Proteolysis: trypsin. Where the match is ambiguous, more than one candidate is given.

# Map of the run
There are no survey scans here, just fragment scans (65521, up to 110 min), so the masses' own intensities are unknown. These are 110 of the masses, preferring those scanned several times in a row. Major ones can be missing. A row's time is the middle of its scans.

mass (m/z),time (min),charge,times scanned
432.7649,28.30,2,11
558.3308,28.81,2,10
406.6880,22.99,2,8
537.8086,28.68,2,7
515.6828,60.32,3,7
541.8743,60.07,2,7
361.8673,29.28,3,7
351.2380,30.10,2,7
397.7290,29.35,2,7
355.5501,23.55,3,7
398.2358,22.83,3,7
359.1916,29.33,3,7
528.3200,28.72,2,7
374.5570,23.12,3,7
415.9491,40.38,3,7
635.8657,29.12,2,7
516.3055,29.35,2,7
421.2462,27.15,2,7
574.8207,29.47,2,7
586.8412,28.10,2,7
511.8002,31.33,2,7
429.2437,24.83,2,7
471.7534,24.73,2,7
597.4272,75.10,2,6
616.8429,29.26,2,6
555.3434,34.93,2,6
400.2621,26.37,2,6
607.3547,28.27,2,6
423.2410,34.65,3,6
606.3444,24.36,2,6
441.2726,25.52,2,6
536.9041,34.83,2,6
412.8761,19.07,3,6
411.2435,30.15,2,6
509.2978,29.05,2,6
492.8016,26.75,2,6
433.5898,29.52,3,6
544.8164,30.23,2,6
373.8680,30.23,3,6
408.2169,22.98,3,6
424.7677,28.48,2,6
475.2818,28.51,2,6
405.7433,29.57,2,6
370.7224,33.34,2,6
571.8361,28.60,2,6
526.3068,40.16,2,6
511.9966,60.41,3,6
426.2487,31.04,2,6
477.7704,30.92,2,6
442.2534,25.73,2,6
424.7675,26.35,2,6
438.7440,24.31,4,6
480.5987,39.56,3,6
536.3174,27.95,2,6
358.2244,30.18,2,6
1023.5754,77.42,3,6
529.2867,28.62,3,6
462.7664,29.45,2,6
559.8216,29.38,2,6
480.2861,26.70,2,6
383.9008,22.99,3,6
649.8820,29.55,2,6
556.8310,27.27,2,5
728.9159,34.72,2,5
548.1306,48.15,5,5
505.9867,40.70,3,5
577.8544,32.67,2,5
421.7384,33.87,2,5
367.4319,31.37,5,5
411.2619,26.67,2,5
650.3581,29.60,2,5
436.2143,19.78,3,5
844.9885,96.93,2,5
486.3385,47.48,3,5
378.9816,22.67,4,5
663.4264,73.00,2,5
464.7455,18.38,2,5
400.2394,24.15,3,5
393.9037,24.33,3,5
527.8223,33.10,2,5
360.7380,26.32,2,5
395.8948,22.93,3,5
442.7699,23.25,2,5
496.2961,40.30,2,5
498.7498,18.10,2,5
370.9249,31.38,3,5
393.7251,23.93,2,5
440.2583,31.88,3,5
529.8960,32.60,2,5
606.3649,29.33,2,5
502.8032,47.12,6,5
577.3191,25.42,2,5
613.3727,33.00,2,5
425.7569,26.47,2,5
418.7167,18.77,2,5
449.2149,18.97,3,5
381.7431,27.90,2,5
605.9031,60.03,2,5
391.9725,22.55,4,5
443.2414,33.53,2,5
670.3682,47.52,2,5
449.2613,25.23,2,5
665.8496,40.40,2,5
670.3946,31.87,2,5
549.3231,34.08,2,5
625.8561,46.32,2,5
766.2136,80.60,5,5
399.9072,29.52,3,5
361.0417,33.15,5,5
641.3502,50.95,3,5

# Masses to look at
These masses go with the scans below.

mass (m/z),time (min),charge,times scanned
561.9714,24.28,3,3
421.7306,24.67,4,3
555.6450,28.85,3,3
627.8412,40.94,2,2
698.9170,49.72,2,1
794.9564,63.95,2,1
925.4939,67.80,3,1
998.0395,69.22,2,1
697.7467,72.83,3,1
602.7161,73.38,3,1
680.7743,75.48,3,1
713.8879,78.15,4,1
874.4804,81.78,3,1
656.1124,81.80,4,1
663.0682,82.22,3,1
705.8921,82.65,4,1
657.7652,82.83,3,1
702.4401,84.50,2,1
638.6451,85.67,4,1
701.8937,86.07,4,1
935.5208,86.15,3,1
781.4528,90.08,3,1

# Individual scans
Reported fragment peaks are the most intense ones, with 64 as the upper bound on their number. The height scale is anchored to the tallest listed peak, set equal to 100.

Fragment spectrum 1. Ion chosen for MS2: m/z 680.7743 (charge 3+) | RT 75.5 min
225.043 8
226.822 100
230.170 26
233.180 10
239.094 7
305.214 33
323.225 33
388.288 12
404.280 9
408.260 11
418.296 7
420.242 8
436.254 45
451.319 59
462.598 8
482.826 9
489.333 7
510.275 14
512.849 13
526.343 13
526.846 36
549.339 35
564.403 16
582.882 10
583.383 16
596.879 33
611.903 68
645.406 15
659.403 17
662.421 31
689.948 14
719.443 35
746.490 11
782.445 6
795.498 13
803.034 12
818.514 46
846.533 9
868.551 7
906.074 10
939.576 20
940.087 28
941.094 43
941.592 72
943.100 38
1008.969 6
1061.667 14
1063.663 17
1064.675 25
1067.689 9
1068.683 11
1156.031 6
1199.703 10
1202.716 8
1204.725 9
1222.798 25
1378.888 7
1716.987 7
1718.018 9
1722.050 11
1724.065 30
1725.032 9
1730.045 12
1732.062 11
Fragment annotation: y1 +K(+304.21) at 451.319, y2 +I at 564.403, y5 +PK(+304.21)E at 1222.798, y5(2+) at 611.903, y7 +GV at 1378.888, y7(2+) at 689.948, y8(2+) +I at 746.490, y9(2+) +I at 803.034, b1 +(+304.21)-M at 436.254, b2 +I at 549.339, b3 +I at 662.421, b4 +G at 719.443, b5 +V at 818.514, b9(2+) at 795.498, a1 at 408.260, PK(+304.21)E internal at 659.403, whole tag at 305.214
Ranked matches:
* (+304.21)-MIIGVPK(+304.21)EIK(+304.21) | 0.99

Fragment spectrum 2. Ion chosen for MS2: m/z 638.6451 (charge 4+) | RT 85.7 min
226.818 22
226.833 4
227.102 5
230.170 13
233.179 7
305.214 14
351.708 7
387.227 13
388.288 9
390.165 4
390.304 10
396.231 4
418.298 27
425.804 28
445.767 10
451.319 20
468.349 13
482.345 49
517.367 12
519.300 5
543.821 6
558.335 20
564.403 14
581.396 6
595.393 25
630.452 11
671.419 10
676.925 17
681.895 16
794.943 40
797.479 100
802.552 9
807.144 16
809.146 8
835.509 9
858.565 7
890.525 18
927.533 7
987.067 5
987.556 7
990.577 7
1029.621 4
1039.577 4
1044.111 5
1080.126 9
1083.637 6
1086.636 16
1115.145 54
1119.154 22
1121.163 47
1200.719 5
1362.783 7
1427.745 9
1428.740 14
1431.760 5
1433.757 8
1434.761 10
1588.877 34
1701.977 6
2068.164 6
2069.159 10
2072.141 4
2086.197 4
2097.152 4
Fragment annotation: y6 at 1029.621, y7 +G at 1086.636, y7(2+) at 543.821, y9 +YL at 1362.783, y9(2+) at 681.895, y11 +PE at 1588.877, y11(2+) at 794.943, b1 +(+304.21)-I at 418.298, b2(2+) +K(+304.21) at 425.804, b3(2+) +L at 482.345, b5(2+) +PE at 595.393, b6(2+) +Y at 676.925, b9(2+) +LGF at 835.509, a1 at 390.304, PEY internal at 390.165, whole tag at 305.214
Ranked matches:
* (+304.21)-IK(+304.21)LPEYLGFFAGK(+304.21)R | 0.99

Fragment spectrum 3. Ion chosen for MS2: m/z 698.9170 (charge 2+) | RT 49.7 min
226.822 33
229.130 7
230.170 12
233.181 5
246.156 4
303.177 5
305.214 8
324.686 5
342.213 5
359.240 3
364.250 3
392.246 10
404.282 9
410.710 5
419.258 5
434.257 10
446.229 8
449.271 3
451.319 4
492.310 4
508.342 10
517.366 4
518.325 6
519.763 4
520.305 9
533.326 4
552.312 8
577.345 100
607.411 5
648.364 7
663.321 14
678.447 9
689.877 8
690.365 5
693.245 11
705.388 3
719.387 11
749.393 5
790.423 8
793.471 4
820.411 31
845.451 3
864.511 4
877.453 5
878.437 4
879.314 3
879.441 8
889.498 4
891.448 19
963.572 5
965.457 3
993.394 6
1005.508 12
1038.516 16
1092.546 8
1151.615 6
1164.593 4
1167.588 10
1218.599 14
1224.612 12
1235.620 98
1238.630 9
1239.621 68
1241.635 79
Fragment annotation: y1 +K(+304.21) at 451.319, y2 +G at 508.342, y3 +V at 607.411, y4 +A at 678.447, y5 +D at 793.471, y6 +A at 864.511, y7 +V at 963.572, b1 +(+304.21)-E at 434.257, b2 +V at 533.326, b4 +AD at 719.387, b5 +A at 790.423, b6 +V at 889.498, whole tag at 305.214
Ranked matches:
* (+304.21)-EVADAVGK(+304.21) | 0.90

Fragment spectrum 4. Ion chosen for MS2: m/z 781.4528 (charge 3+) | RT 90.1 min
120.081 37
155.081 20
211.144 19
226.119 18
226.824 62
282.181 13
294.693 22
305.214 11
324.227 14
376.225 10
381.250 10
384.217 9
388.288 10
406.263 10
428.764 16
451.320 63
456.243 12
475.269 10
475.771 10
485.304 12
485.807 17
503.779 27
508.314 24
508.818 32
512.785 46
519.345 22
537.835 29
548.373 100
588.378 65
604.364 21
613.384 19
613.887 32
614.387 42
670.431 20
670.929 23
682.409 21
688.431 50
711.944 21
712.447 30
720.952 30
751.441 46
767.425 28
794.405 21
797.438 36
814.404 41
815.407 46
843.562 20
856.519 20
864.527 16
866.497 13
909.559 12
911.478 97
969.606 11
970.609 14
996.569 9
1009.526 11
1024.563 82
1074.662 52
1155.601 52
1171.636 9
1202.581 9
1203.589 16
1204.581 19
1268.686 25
Fragment annotation: y1 +K(+304.21) at 451.320, y2 +H at 588.378, y2(2+) at 294.693, y3 +Y at 751.441, y3(2+) at 376.225, y4 +L at 864.527, y6 +PL at 1074.662, y6(2+) at 537.835, b1 +(+304.21)-T at 406.263, b2 +L at 519.345, b3 +Y at 682.409, b4 +D at 797.438, b5 +N at 911.478, b6 +L at 1024.563, b7 +M at 1155.601, b8 +L at 1268.686, a6 at 996.569, LPL internal at 324.227, whole tag at 305.214
Ranked matches:
* (+304.21)-TLYDNLMLPLLYHK(+304.21) | 0.99

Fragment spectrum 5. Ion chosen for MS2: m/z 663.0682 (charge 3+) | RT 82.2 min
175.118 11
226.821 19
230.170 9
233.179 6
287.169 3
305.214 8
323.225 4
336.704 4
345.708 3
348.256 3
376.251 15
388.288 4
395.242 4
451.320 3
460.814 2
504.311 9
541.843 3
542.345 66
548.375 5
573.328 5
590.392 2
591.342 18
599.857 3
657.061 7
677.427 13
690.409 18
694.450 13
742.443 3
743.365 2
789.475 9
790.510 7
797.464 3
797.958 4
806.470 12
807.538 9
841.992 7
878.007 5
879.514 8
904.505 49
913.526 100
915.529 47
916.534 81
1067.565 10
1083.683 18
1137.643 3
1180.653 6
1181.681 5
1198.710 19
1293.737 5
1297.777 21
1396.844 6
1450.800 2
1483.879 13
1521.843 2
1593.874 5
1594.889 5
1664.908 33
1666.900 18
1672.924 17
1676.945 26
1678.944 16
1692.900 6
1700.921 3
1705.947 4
Fragment annotation: y1 +K(+304.21) at 451.320, y4 +RIS at 807.538, y5(2+) +L at 460.814, y6 +Y at 1083.683, y6(2+) at 542.345, y7 +D at 1198.710, y7(2+) at 599.857, b4 at 789.475, b5 +D at 904.505, b6 +Y at 1067.565, b7 +L at 1180.653, y4-NH3 at 790.510, y7-NH3 at 1181.681, y7-NH3(2+) at 591.342, parent-H2O(3+) at 657.061, whole tag at 305.214
Ranked matches:
* (+304.21)-ELIEDYLRISK(+304.21) | 0.55
* (+304.21)-ELIEDYLIRSK(+304.21) | 0.30
The order of two neighbouring residues is in doubt.

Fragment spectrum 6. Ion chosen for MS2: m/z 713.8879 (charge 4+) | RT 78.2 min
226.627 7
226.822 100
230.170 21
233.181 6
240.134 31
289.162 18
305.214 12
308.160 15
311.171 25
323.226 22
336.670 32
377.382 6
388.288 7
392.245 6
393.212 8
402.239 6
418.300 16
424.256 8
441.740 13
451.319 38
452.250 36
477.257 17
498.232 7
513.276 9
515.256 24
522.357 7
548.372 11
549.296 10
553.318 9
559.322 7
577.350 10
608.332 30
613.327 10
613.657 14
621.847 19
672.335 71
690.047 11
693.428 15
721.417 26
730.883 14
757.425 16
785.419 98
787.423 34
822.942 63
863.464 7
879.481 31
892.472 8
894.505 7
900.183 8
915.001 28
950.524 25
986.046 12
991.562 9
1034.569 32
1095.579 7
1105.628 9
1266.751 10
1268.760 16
Fragment annotation: y2 +NR at 289.162, y4 +PE at 515.256, y7 +SAK(+304.21) at 1105.628, y7(2+) at 553.318, y8(2+) +H at 621.847, y9(2+) +W(+31.99) at 730.883, y10(2+) +I at 787.423, y11(2+) +A at 822.942, y12(2+) +I at 879.481, y13(2+) +A at 915.001, y14(2+) +A at 950.524, y15(2+) +A at 986.046, y16(2+) +P at 1034.569, y16(3+) at 690.047, b1 +(+304.21)-M(+15.99) at 452.250, b3 +YG at 672.335, b4 +L at 785.419, b8 at 1095.579, y4-NH3 at 498.232, b3-CH4SO at 608.332, b4-CH4SO at 721.417, a1 at 424.256, a4 at 757.425, PAA internal at 240.134, PAAA internal at 311.171, whole tag at 305.214
Ranked matches:
* (+304.21)-M(+15.99)YGLPAAAIAIW(+31.99)HSAK(+304.21)PENR | 0.90

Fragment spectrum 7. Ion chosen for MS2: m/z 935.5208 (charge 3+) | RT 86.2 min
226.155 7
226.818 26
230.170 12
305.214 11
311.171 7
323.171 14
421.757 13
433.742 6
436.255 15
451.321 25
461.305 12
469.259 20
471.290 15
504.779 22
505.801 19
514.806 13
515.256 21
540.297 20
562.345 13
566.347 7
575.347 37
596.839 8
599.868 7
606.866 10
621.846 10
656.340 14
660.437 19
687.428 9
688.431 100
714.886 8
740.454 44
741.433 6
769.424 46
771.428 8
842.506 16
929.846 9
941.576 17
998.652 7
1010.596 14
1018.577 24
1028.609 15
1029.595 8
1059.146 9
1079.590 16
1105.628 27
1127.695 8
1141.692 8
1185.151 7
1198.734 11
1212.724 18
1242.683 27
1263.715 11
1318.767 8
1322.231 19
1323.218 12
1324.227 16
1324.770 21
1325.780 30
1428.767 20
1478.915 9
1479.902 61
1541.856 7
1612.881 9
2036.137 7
Compared with scan 6, this peptide measures about 47.98 Da lighter. Recurring here: scan 6's y4, y7 and y8(2+).
Fragment annotation: y4 at 515.256, y7 +SAK(+304.21) at 1105.628, y8 +H at 1242.683, y8(2+) at 621.846, y9 +W at 1428.767, y9(2+) at 714.886, y10 +I at 1541.856, y10(2+) at 771.428, y11 +A at 1612.881, y16 at 2036.137, y19(2+) +YGL at 1185.151, b1 +(+304.21)-M at 436.255, b3 +YG at 656.340, b4 +L at 769.424, b8 at 1079.590, b10 +IA at 1263.715, a4 at 741.433, parent-NH3(3+) at 929.846, PAAA internal at 311.171, SAK(+304.21)P internal at 688.431, whole tag at 305.214
Ranked matches:
* (+304.21)-MYGLPAAAIAIWHSAK(+304.21)PENR | 0.99

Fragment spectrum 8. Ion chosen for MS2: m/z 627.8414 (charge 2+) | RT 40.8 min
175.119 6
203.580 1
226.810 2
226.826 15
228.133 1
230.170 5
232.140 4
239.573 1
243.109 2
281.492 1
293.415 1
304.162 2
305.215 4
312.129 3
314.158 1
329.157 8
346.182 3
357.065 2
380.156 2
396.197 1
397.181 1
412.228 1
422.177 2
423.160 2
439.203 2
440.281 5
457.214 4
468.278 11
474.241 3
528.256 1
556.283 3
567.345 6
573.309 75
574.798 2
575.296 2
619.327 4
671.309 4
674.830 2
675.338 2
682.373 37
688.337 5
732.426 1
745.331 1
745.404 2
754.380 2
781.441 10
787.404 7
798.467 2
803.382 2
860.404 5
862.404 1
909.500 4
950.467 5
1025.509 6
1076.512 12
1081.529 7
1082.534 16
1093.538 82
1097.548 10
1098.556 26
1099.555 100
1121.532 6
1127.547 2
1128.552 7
Fragment annotation: y1 +R at 175.119, y2 +G at 232.140, y3 +N at 346.182, y4 +Q at 474.241, y5 +V at 573.309, y6 +D at 688.337, y7 +V at 787.404, b1 +(+304.21)-Y at 468.278, b2 +V at 567.345, b3 +D at 682.373, b4 +V at 781.441, b5 +Q at 909.500, y3-NH3 at 329.157, y4-NH3 at 457.214, y5-NH3 at 556.283, y6-NH3 at 671.309, a1 at 440.281, parent-NH3(2+) at 619.327, whole tag at 305.215
Ranked matches:
* (+304.21)-YVDVQNGR | 0.99

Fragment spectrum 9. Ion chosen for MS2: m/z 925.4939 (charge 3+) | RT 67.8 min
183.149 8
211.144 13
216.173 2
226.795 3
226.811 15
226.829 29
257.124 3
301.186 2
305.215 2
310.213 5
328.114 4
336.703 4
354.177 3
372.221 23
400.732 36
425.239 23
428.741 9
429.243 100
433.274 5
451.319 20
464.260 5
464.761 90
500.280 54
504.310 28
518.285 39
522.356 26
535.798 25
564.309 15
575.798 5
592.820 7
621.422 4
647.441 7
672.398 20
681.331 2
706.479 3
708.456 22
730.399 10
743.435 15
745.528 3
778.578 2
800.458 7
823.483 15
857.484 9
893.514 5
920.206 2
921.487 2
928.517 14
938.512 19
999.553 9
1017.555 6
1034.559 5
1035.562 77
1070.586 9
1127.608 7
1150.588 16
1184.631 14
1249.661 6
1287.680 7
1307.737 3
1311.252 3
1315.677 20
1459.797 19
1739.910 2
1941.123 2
Fragment annotation: y1 +K(+304.21) at 451.319, y2 +A at 522.356, y3 +V at 621.422, y4 +S at 708.456, y5 +D at 823.483, y6 +N(+0.98) at 938.512, y7 +P at 1035.562, y7(2+) at 518.285, y8 +D at 1150.588, y8(2+) at 575.798, y9 +V at 1249.661, y11 +PL at 1459.797, y11(2+) at 730.399, b2 +(+304.21)-GA at 433.274, b3 +A at 504.310, b5 +PA at 672.398, b6 +A at 743.435, b7 +G at 800.458, b8 +G at 857.484, b9 +A at 928.517, b10 +A at 999.553, b11 +A at 1070.586, b12 +G at 1127.608, b13 +G at 1184.631, b14 +M at 1315.677, b18 at 1739.910, y6-NH3 at 921.487, y7-H2O at 1017.555, a14 at 1287.680, PL-CO internal at 183.149, PL internal at 211.144, AAGG internal at 257.124, PLV internal at 310.213, DPN(+0.98) internal at 328.114, PAAGG internal at 354.177, PLVD internal at 425.239, whole tag at 305.215
Ranked matches:
* (+304.21)-GAAPAAGGAAAGGMPLVDPN(+0.98)DSVAK(+304.21) | 0.99

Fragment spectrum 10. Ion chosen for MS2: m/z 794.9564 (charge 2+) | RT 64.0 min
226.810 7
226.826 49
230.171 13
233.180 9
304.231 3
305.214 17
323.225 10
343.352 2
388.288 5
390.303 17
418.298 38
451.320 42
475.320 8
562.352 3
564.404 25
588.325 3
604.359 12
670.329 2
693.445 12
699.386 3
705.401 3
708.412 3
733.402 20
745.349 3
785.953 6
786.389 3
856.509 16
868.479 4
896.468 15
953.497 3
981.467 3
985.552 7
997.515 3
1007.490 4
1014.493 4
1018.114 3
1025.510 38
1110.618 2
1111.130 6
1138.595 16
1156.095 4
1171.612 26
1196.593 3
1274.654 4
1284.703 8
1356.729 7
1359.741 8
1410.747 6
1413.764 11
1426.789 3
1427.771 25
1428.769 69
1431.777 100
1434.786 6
Fragment annotation: y1 +K(+304.21) at 451.320, y2 +L at 564.404, y3 +E at 693.445, y4 +Y at 856.509, y5 +E at 985.552, y7 +GE at 1171.612, b1 +(+304.21)-I at 418.298, b2 +G at 475.320, b3 +E at 604.359, b4 +E at 733.402, b5 +Y at 896.468, b6 +E at 1025.510, b7 +L at 1138.595, a1 at 390.303, a5 at 868.479, a6 at 997.515, parent-H2O(2+) at 785.953, whole tag at 305.214
Ranked matches:
* (+304.21)-IGEEYELK(+304.21) | 0.99

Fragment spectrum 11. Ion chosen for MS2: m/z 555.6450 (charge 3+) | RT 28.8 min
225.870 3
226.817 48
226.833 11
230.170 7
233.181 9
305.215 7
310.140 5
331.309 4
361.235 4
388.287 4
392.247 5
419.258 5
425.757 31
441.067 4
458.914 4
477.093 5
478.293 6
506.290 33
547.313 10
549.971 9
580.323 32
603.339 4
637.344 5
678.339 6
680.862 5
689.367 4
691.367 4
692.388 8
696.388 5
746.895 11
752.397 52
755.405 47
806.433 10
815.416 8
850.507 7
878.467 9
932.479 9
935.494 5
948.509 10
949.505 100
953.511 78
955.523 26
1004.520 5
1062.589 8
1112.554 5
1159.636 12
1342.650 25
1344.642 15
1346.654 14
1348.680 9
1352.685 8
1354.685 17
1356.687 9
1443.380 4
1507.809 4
Fragment annotation: y3(2+) +K(+304.21)NR at 361.235, y4 +E at 850.507, y4(2+) at 425.757, y6 +PD at 1062.589, y7 +P at 1159.636, y7(2+) at 580.323, y8(2+) +N at 637.344, b1 +(+304.21)-S at 392.247, b2 +N at 506.290, b3 +P at 603.339, b5 +PD at 815.416, y5-NH3 at 948.509, a2 at 478.293, parent-NH3(3+) at 549.971, PPD internal at 310.140, whole tag at 305.215
Ranked matches:
* (+304.21)-SNPPDEK(+304.21)NR | 0.99

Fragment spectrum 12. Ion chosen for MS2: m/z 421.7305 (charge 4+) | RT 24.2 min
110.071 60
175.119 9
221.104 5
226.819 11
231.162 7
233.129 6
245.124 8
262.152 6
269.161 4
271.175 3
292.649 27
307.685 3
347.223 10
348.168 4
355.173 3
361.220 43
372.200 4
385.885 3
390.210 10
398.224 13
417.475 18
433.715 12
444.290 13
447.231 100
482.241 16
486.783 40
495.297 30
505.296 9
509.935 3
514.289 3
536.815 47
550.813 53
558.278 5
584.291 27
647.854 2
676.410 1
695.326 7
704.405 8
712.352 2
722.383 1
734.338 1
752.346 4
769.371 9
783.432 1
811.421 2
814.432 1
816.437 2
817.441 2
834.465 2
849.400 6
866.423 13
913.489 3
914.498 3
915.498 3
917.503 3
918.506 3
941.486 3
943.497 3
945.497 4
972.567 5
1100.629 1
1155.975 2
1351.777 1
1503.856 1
Fragment annotation: y1 +R at 175.119, y2 +S at 262.152, y3 +Q at 390.210, y4 +G at 447.231, y5 +H at 584.291, y5(2+) at 292.649, y6 +Q at 712.352, y7 +G at 769.371, y8 +P at 866.423, y8(2+) at 433.715, y9(2+) +P at 482.241, b1(2+) +(+304.21)-R at 231.162, b3(2+) +PY at 361.220, b6 +PPG at 972.567, b6(2+) at 486.783, b7(2+) +Q at 550.813, b9(2+) +HG at 647.854, y2-NH3 at 245.124, y3-H2O at 372.200, y6-NH3 at 695.326, y6-NH3(2+) at 348.168, y7-NH3 at 752.346, y8-NH3 at 849.400, b2-NH3(2+) at 271.175, b3-NH3 at 704.405, parent-NH3(4+) at 417.475, imm. H at 110.071
Ranked matches:
* (+304.21)-RPYPPGQHGQSR | 0.99

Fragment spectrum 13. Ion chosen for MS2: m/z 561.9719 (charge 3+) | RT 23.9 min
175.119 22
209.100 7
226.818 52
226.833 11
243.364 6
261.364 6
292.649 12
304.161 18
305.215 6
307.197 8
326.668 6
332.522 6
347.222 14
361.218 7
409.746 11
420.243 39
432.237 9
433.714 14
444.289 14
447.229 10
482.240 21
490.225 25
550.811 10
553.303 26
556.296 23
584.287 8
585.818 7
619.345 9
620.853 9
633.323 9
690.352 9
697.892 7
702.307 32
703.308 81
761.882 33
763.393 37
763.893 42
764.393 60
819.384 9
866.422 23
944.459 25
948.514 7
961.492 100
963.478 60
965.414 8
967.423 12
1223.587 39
The same neutral mass as scan 12, at another charge and at about the same time. Shared peaks include that scan's b7(2+), y1, y4, y5, y5(2+), y8, y8(2+) and y9(2+).
Fragment annotation: y1 +R at 175.119, y4 +GQS at 447.229, y5 +H at 584.287, y5(2+) at 292.649, y8 +PGQ at 866.422, y8(2+) at 433.714, y9 +P at 963.478, y9(2+) at 482.240, y11 +PY at 1223.587, b3(2+) +(+304.21)-RPY at 361.218, b4(2+) +P at 409.746, b7(2+) +PGQ at 550.811, b8(2+) +H at 619.345, parent-NH3(3+) at 556.296, whole tag at 305.215
Ranked matches:
* (+304.21)-RPYPPGQHGQSR | 0.99

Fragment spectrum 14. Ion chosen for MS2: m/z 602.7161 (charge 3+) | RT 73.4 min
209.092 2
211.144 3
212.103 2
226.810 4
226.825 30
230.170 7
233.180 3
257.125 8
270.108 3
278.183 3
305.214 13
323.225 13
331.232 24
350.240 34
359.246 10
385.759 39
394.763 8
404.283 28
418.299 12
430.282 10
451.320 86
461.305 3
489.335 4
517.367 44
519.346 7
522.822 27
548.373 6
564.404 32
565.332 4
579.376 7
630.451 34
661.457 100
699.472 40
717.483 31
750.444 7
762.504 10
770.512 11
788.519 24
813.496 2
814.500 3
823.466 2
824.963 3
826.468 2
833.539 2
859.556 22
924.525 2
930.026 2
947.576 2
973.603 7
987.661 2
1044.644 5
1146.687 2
Fragment annotation: y1 +K(+304.21) at 451.320, y2 +I at 564.404, y3 +P at 661.457, y3(2+) at 331.232, y4 +T at 762.504, y5 +A at 833.539, y6 +N at 947.576, b1 +(+304.21)-V at 404.283, b2 +I at 517.367, b3 +L at 630.451, b4 +S at 717.483, b5 +A at 788.519, b6 +A at 859.556, b7 +N at 973.603, b8 +A at 1044.644, b4-H2O at 699.472, b5-H2O at 770.512, PI internal at 211.144, AAN internal at 257.125, whole tag at 305.214
Ranked matches:
* (+304.21)-VILSAANATPIK(+304.21) | 0.99

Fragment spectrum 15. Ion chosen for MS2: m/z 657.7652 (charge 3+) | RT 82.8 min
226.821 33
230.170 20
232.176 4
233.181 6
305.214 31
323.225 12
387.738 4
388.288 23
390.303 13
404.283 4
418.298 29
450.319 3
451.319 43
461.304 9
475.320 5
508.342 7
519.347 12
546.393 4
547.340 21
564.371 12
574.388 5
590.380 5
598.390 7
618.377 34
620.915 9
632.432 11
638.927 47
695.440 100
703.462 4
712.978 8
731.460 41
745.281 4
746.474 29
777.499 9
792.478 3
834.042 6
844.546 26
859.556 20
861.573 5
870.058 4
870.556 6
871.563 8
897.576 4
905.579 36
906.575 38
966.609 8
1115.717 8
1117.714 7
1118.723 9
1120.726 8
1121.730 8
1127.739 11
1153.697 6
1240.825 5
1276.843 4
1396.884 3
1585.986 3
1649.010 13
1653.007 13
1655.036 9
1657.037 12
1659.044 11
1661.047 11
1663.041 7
Fragment annotation: y1 +K(+304.21) at 451.319, y2 +F at 598.390, y3 +P at 695.440, y4 +K(+304.21) at 1127.739, y4(2+) at 564.371, y5 +I at 1240.825, y5(2+) at 620.915, y7(2+) +AI at 712.978, y8(2+) +E at 777.499, b1 +(+304.21)-I at 418.298, b2 +E at 547.340, b3 +A at 618.377, b4 +I at 731.460, b5 +I at 844.546, b6 +K(+304.21) at 1276.843, b6(2+) at 638.927, a1 at 390.303, a2 at 519.347, a3 at 590.380, a4 at 703.462, IK(+304.21) internal at 546.393, whole tag at 305.214
Ranked matches:
* (+304.21)-IEAIIK(+304.21)PFK(+304.21) | 0.99

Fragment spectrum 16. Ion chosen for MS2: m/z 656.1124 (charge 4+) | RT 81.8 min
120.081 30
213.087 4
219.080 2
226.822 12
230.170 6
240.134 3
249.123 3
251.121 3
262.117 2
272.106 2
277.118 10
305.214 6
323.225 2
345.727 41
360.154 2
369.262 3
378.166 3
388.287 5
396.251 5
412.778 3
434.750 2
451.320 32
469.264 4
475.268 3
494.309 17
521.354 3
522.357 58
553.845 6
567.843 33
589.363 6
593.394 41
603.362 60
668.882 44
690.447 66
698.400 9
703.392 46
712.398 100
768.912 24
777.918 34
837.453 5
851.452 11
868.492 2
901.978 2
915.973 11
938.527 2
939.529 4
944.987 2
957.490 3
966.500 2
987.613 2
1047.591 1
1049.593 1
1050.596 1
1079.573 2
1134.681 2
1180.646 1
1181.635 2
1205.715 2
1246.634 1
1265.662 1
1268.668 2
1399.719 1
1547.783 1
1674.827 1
Fragment annotation: y1 +K(+304.21) at 451.320, y2 +A at 522.357, y3 +A at 593.394, y4 +P at 690.447, y4(2+) at 345.727, y5(2+) +T at 396.251, b1(2+) +(+304.21)-K(+304.21) at 369.262, b2(2+) +S at 412.778, b3 +Y at 987.613, b3(2+) at 494.309, b4 +F at 1134.681, b4(2+) at 567.843, b5 +A at 1205.715, b5(2+) at 603.362, b6(2+) +M at 668.882, b7(2+) +S at 712.398, b8(2+) +M at 777.918, b9(2+) +F at 851.452, b10(2+) +E at 915.973, b11(2+) +T at 966.500, y7-H2O at 1049.593, b7-H2O(2+) at 703.392, b8-H2O(2+) at 768.912, b11-H2O(2+) at 957.490, MS internal at 219.080, PAA internal at 240.134, FE-CO internal at 249.123, FE internal at 277.118, FET-H2O internal at 360.154, FET internal at 378.166, imm. F at 120.081, whole tag at 305.214, y7-H2O iso1 at 1050.596
Ranked matches:
* (+304.21)-K(+304.21)SYFAMSMFETPAAK(+304.21) | 0.99

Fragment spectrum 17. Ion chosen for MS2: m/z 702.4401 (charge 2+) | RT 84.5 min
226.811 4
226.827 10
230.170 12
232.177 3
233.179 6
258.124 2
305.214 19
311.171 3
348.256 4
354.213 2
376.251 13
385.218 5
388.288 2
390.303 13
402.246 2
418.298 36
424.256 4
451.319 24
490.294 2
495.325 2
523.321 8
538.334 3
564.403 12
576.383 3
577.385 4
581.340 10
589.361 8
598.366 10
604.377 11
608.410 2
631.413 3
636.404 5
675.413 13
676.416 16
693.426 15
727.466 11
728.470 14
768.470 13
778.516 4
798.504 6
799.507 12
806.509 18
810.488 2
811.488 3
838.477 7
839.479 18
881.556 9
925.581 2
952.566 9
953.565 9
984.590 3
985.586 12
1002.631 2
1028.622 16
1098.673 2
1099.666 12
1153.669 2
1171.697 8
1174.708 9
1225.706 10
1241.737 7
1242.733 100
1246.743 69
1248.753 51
Fragment annotation: y4 at 402.246, y6 +PV at 598.366, y8 +GL at 768.470, y9 +L at 881.556, y10 +F at 1028.622, b1 +(+304.21)-A at 376.251, b2 +F at 523.321, b3 +L at 636.404, b4 +G at 693.426, b5 +L at 806.509, b7 +PV at 1002.631, y4-NH3 at 385.218, y6-NH3 at 581.340, b4-H2O at 675.413, b9-H2O at 1098.673, a1 at 348.256, a2 at 495.325, a3 at 608.410, a5 at 778.516, PVGG internal at 311.171, PVGGI internal at 424.256, whole tag at 305.214
Ranked matches:
* (+304.21)-AFLGLPVGGIR | 0.99

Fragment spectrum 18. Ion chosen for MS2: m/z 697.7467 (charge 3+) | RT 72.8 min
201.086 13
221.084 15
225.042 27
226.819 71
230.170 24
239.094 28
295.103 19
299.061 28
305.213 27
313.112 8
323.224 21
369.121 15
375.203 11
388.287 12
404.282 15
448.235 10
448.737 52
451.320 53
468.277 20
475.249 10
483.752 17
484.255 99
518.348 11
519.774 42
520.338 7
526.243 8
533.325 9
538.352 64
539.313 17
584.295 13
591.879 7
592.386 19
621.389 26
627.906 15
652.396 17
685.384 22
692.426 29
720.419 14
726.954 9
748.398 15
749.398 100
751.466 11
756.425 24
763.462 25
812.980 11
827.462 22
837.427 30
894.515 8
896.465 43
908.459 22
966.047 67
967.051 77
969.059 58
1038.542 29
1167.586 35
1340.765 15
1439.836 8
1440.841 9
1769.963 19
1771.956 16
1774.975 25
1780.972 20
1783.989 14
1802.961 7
Fragment annotation: y4 at 526.243, y7 +PTI at 837.427, y8 +A at 908.459, y9 +K(+304.21) at 1340.765, y10 +V at 1439.836, y10(2+) at 720.419, b1 +(+304.21)-Y at 468.277, b2 +A at 539.313, b3 +I at 652.396, b4 +V at 751.466, b5(2+) +K(+304.21) at 592.386, b6(2+) +A at 627.906, b8(2+) +PT at 726.954, whole tag at 305.213, y10 iso1 at 1440.841
Ranked matches:
* (+304.21)-YAIVK(+304.21)APTIYMGR | 0.90
Likely co-fragmented peptide: (+304.21)-VETDFAAEVAAM(+15.99)SK(+304.21), 3+, precursor 698.37. Ions: y1 at 451.320, b2 at 533.325, y2 at 538.352, y3 at 685.384, b4 at 749.398, y4 at 756.425, y5 at 827.462, b5 at 896.465, b7 at 1038.542, b8 at 1167.586

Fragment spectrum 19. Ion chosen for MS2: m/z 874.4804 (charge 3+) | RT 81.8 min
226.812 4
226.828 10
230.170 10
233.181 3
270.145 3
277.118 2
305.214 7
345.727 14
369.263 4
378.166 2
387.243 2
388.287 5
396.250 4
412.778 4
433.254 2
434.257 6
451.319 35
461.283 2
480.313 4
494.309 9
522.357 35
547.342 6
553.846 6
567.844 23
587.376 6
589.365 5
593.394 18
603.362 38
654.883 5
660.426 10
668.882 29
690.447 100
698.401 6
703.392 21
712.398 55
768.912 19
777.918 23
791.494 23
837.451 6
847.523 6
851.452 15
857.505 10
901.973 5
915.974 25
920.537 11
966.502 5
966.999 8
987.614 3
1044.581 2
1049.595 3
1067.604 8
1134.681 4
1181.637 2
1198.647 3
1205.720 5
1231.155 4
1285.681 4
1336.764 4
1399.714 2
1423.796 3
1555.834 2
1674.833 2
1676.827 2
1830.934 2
The same neutral mass as scan 16, at another charge and at about the same time. The peaks in common include that scan's b10(2+), b11(2+), y1, y2, y3, y4, y4(2+) and y5(2+).
Fragment annotation: y1 +K(+304.21) at 451.319, y2 +A at 522.357, y3 +A at 593.394, y4 +P at 690.447, y4(2+) at 345.727, y5 +T at 791.494, y5(2+) at 396.250, y6 +E at 920.537, y7 +F at 1067.604, y8 +M at 1198.647, y9 +S at 1285.681, b1(2+) +(+304.21)-K(+304.21) at 369.263, b2(2+) +S at 412.778, b3 +Y at 987.614, b3(2+) at 494.309, b4 +F at 1134.681, b4(2+) at 567.844, b5 +A at 1205.720, b5(2+) at 603.362, b6 +M at 1336.764, b6(2+) at 668.882, b7 +S at 1423.796, b7(2+) at 712.398, b8(2+) +M at 777.918, b9(2+) +F at 851.452, b10 +E at 1830.934, b10(2+) at 915.974, b11(2+) +T at 966.502, y5-H2O(2+) at 387.243, y7-H2O at 1049.595, b7-H2O(2+) at 703.392, b8-H2O(2+) at 768.912, TPA internal at 270.145, FE internal at 277.118, FET internal at 378.166, whole tag at 305.214, b11(2+) iso1 at 966.999
Ranked matches:
* (+304.21)-K(+304.21)SYFAMSMFETPAAK(+304.21) | 0.99

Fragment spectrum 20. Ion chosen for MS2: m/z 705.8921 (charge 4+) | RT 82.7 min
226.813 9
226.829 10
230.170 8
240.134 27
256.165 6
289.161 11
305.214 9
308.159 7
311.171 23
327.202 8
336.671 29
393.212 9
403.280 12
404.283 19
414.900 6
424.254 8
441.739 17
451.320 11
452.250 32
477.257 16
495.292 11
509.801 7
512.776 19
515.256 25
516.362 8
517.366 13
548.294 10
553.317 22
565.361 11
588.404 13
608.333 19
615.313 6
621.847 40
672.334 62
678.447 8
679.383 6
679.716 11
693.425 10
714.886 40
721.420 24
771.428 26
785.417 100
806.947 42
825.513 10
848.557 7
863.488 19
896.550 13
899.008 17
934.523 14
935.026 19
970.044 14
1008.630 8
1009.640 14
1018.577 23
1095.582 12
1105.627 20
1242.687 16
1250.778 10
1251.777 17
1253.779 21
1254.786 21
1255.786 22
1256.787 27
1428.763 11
Against scan 7, the neutral mass is about 16.00 Da heavier. Shared peaks include that scan's y4, y7, y8, y8(2+), y9, y9(2+) and y10(2+). Moved by the same mass: scan 7's b1 to 452.250, b3 to 672.334, b4 to 785.417, b8 to 1095.582.
Fragment annotation: y2 +NR at 289.161, y4 +PE at 515.256, y6(2+) +AK(+304.21) at 509.801, y7 +S at 1105.627, y7(2+) at 553.317, y8 +H at 1242.687, y8(2+) at 621.847, y8(3+) at 414.900, y9 +W at 1428.763, y9(2+) at 714.886, y10(2+) +I at 771.428, y11(2+) +A at 806.947, y12(2+) +I at 863.488, y13(2+) +A at 899.008, y14(2+) +A at 934.523, y15(2+) +A at 970.044, y16(3+) +P at 679.383, b1 +(+304.21)-M(+15.99) at 452.250, b2 +Y at 615.313, b3 +G at 672.334, b4 +L at 785.417, b8 at 1095.582, b3-CH4SO at 608.333, b4-CH4SO at 721.420, a1 at 424.254, PAA internal at 240.134, AAI internal at 256.165, PAAA internal at 311.171, AAAI internal at 327.202, PAAAIA internal at 495.292, whole tag at 305.214, y16(3+) iso1 at 679.716, y14(2+) iso1 at 935.026
Ranked matches:
* (+304.21)-M(+15.99)YGLPAAAIAIWHSAK(+304.21)PENR | 0.99

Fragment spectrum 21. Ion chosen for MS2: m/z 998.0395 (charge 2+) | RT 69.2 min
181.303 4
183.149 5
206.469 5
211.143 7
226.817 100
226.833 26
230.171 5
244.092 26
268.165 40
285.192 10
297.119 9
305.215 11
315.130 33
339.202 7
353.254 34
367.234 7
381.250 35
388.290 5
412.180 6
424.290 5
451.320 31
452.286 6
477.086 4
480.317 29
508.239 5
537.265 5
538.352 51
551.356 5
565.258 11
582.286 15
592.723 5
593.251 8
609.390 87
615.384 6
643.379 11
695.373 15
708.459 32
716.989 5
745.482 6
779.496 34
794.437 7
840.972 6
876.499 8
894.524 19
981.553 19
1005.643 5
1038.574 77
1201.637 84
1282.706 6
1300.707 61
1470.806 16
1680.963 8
Fragment annotation: y1 +K(+304.21) at 451.320, y2 +S at 538.352, y3 +A at 609.390, y4 +V at 708.459, y5 +A at 779.496, y6 +D at 894.524, y7 +S at 981.553, y8 +G at 1038.574, y9 +Y at 1201.637, y10 +V at 1300.707, y12 +GI at 1470.806, y14 +PL at 1680.963, y14(2+) at 840.972, y15(2+) +A at 876.499, b2 +NE at 244.092, b3 +A at 315.130, b4 +P at 412.180, b6 +LG at 582.286, b7 +I at 695.373, b8 +V at 794.437, y10-H2O at 1282.706, b3-H2O at 297.119, b5-NH3 at 508.239, b6-NH3 at 565.258, PL-CO internal at 183.149, PL internal at 211.143, PLG internal at 268.165, APLG internal at 339.202, PLGI internal at 381.250, PLGIV internal at 480.317, PLGIVY internal at 643.379, whole tag at 305.215
Ranked matches:
* NEAPLGIVYGSDAVASK(+304.21) | 0.99

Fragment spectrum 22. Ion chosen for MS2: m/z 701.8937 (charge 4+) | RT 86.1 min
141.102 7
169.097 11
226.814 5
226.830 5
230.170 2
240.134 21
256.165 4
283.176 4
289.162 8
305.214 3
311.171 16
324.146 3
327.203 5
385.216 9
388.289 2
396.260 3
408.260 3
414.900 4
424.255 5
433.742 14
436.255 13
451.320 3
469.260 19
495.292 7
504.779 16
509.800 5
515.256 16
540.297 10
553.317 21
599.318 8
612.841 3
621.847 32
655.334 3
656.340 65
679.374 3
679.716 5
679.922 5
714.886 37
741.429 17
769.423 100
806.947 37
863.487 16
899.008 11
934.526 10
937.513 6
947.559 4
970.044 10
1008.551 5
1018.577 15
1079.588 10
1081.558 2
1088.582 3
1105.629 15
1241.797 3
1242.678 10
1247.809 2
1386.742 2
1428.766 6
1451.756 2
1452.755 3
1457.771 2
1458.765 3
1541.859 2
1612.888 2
Same neutral mass as scan 7, in a different charge state and at about the same time. The peaks in common include scan 7's y4, y7, y8, y8(2+), y9, y9(2+), y10 and y11.
Fragment annotation: y2 +NR at 289.162, y4 +PE at 515.256, y5 +K(+304.21) at 947.559, y6(2+) +A at 509.800, y7 +S at 1105.629, y7(2+) at 553.317, y8 +H at 1242.678, y8(2+) at 621.847, y8(3+) at 414.900, y9 +W at 1428.766, y9(2+) at 714.886, y10 +I at 1541.859, y11 +A at 1612.888, y11(2+) at 806.947, y12(2+) +I at 863.487, y13(2+) +A at 899.008, y14(2+) +A at 934.526, y15(2+) +A at 970.044, b1 +(+304.21)-M at 436.255, b2 +Y at 599.318, b3 +G at 656.340, b4 +L at 769.423, b6 +PA at 937.513, b7 +A at 1008.551, b8 +A at 1079.588, y8-H2O(2+) at 612.841, a1 at 408.260, a4 at 741.429, PA-CO internal at 141.102, PA internal at 169.097, PAA internal at 240.134, AAI internal at 256.165, PAAA internal at 311.171, WH internal at 324.146, AAAI internal at 327.203, PAAAI internal at 424.255, PAAAIA internal at 495.292, whole tag at 305.214
Ranked matches:
* (+304.21)-MYGLPAAAIAIWHSAK(+304.21)PENR | 0.99

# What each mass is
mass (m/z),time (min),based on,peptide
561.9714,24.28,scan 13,(+304.21)-RPYPPGQHGQSR
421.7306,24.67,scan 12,(+304.21)-RPYPPGQHGQSR
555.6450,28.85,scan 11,(+304.21)-SNPPDEK(+304.21)NR
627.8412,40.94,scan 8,(+304.21)-YVDVQNGR
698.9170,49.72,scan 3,(+304.21)-EVADAVGK(+304.21)
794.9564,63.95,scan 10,(+304.21)-IGEEYELK(+304.21)
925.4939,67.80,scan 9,(+304.21)-GAAPAAGGAAAGGMPLVDPN(+0.98)DSVAK(+304.21)
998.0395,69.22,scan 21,NEAPLGIVYGSDAVASK(+304.21)
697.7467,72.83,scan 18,(+304.21)-YAIVK(+304.21)APTIYMGR
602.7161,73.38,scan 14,(+304.21)-VILSAANATPIK(+304.21)
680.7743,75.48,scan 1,(+304.21)-MIIGVPK(+304.21)EIK(+304.21)
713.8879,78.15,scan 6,(+304.21)-M(+15.99)YGLPAAAIAIW(+31.99)HSAK(+304.21)PENR
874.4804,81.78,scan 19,(+304.21)-K(+304.21)SYFAMSMFETPAAK(+304.21)
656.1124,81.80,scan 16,(+304.21)-K(+304.21)SYFAMSMFETPAAK(+304.21)
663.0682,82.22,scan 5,(+304.21)-ELIEDYLRISK(+304.21) (uncertain)
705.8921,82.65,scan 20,(+304.21)-M(+15.99)YGLPAAAIAIWHSAK(+304.21)PENR
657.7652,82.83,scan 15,(+304.21)-IEAIIK(+304.21)PFK(+304.21)
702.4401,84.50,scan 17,(+304.21)-AFLGLPVGGIR
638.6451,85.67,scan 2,(+304.21)-IK(+304.21)LPEYLGFFAGK(+304.21)R
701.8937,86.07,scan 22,(+304.21)-MYGLPAAAIAIWHSAK(+304.21)PENR
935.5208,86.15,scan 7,(+304.21)-MYGLPAAAIAIWHSAK(+304.21)PENR
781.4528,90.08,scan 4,(+304.21)-TLYDNLMLPLLYHK(+304.21)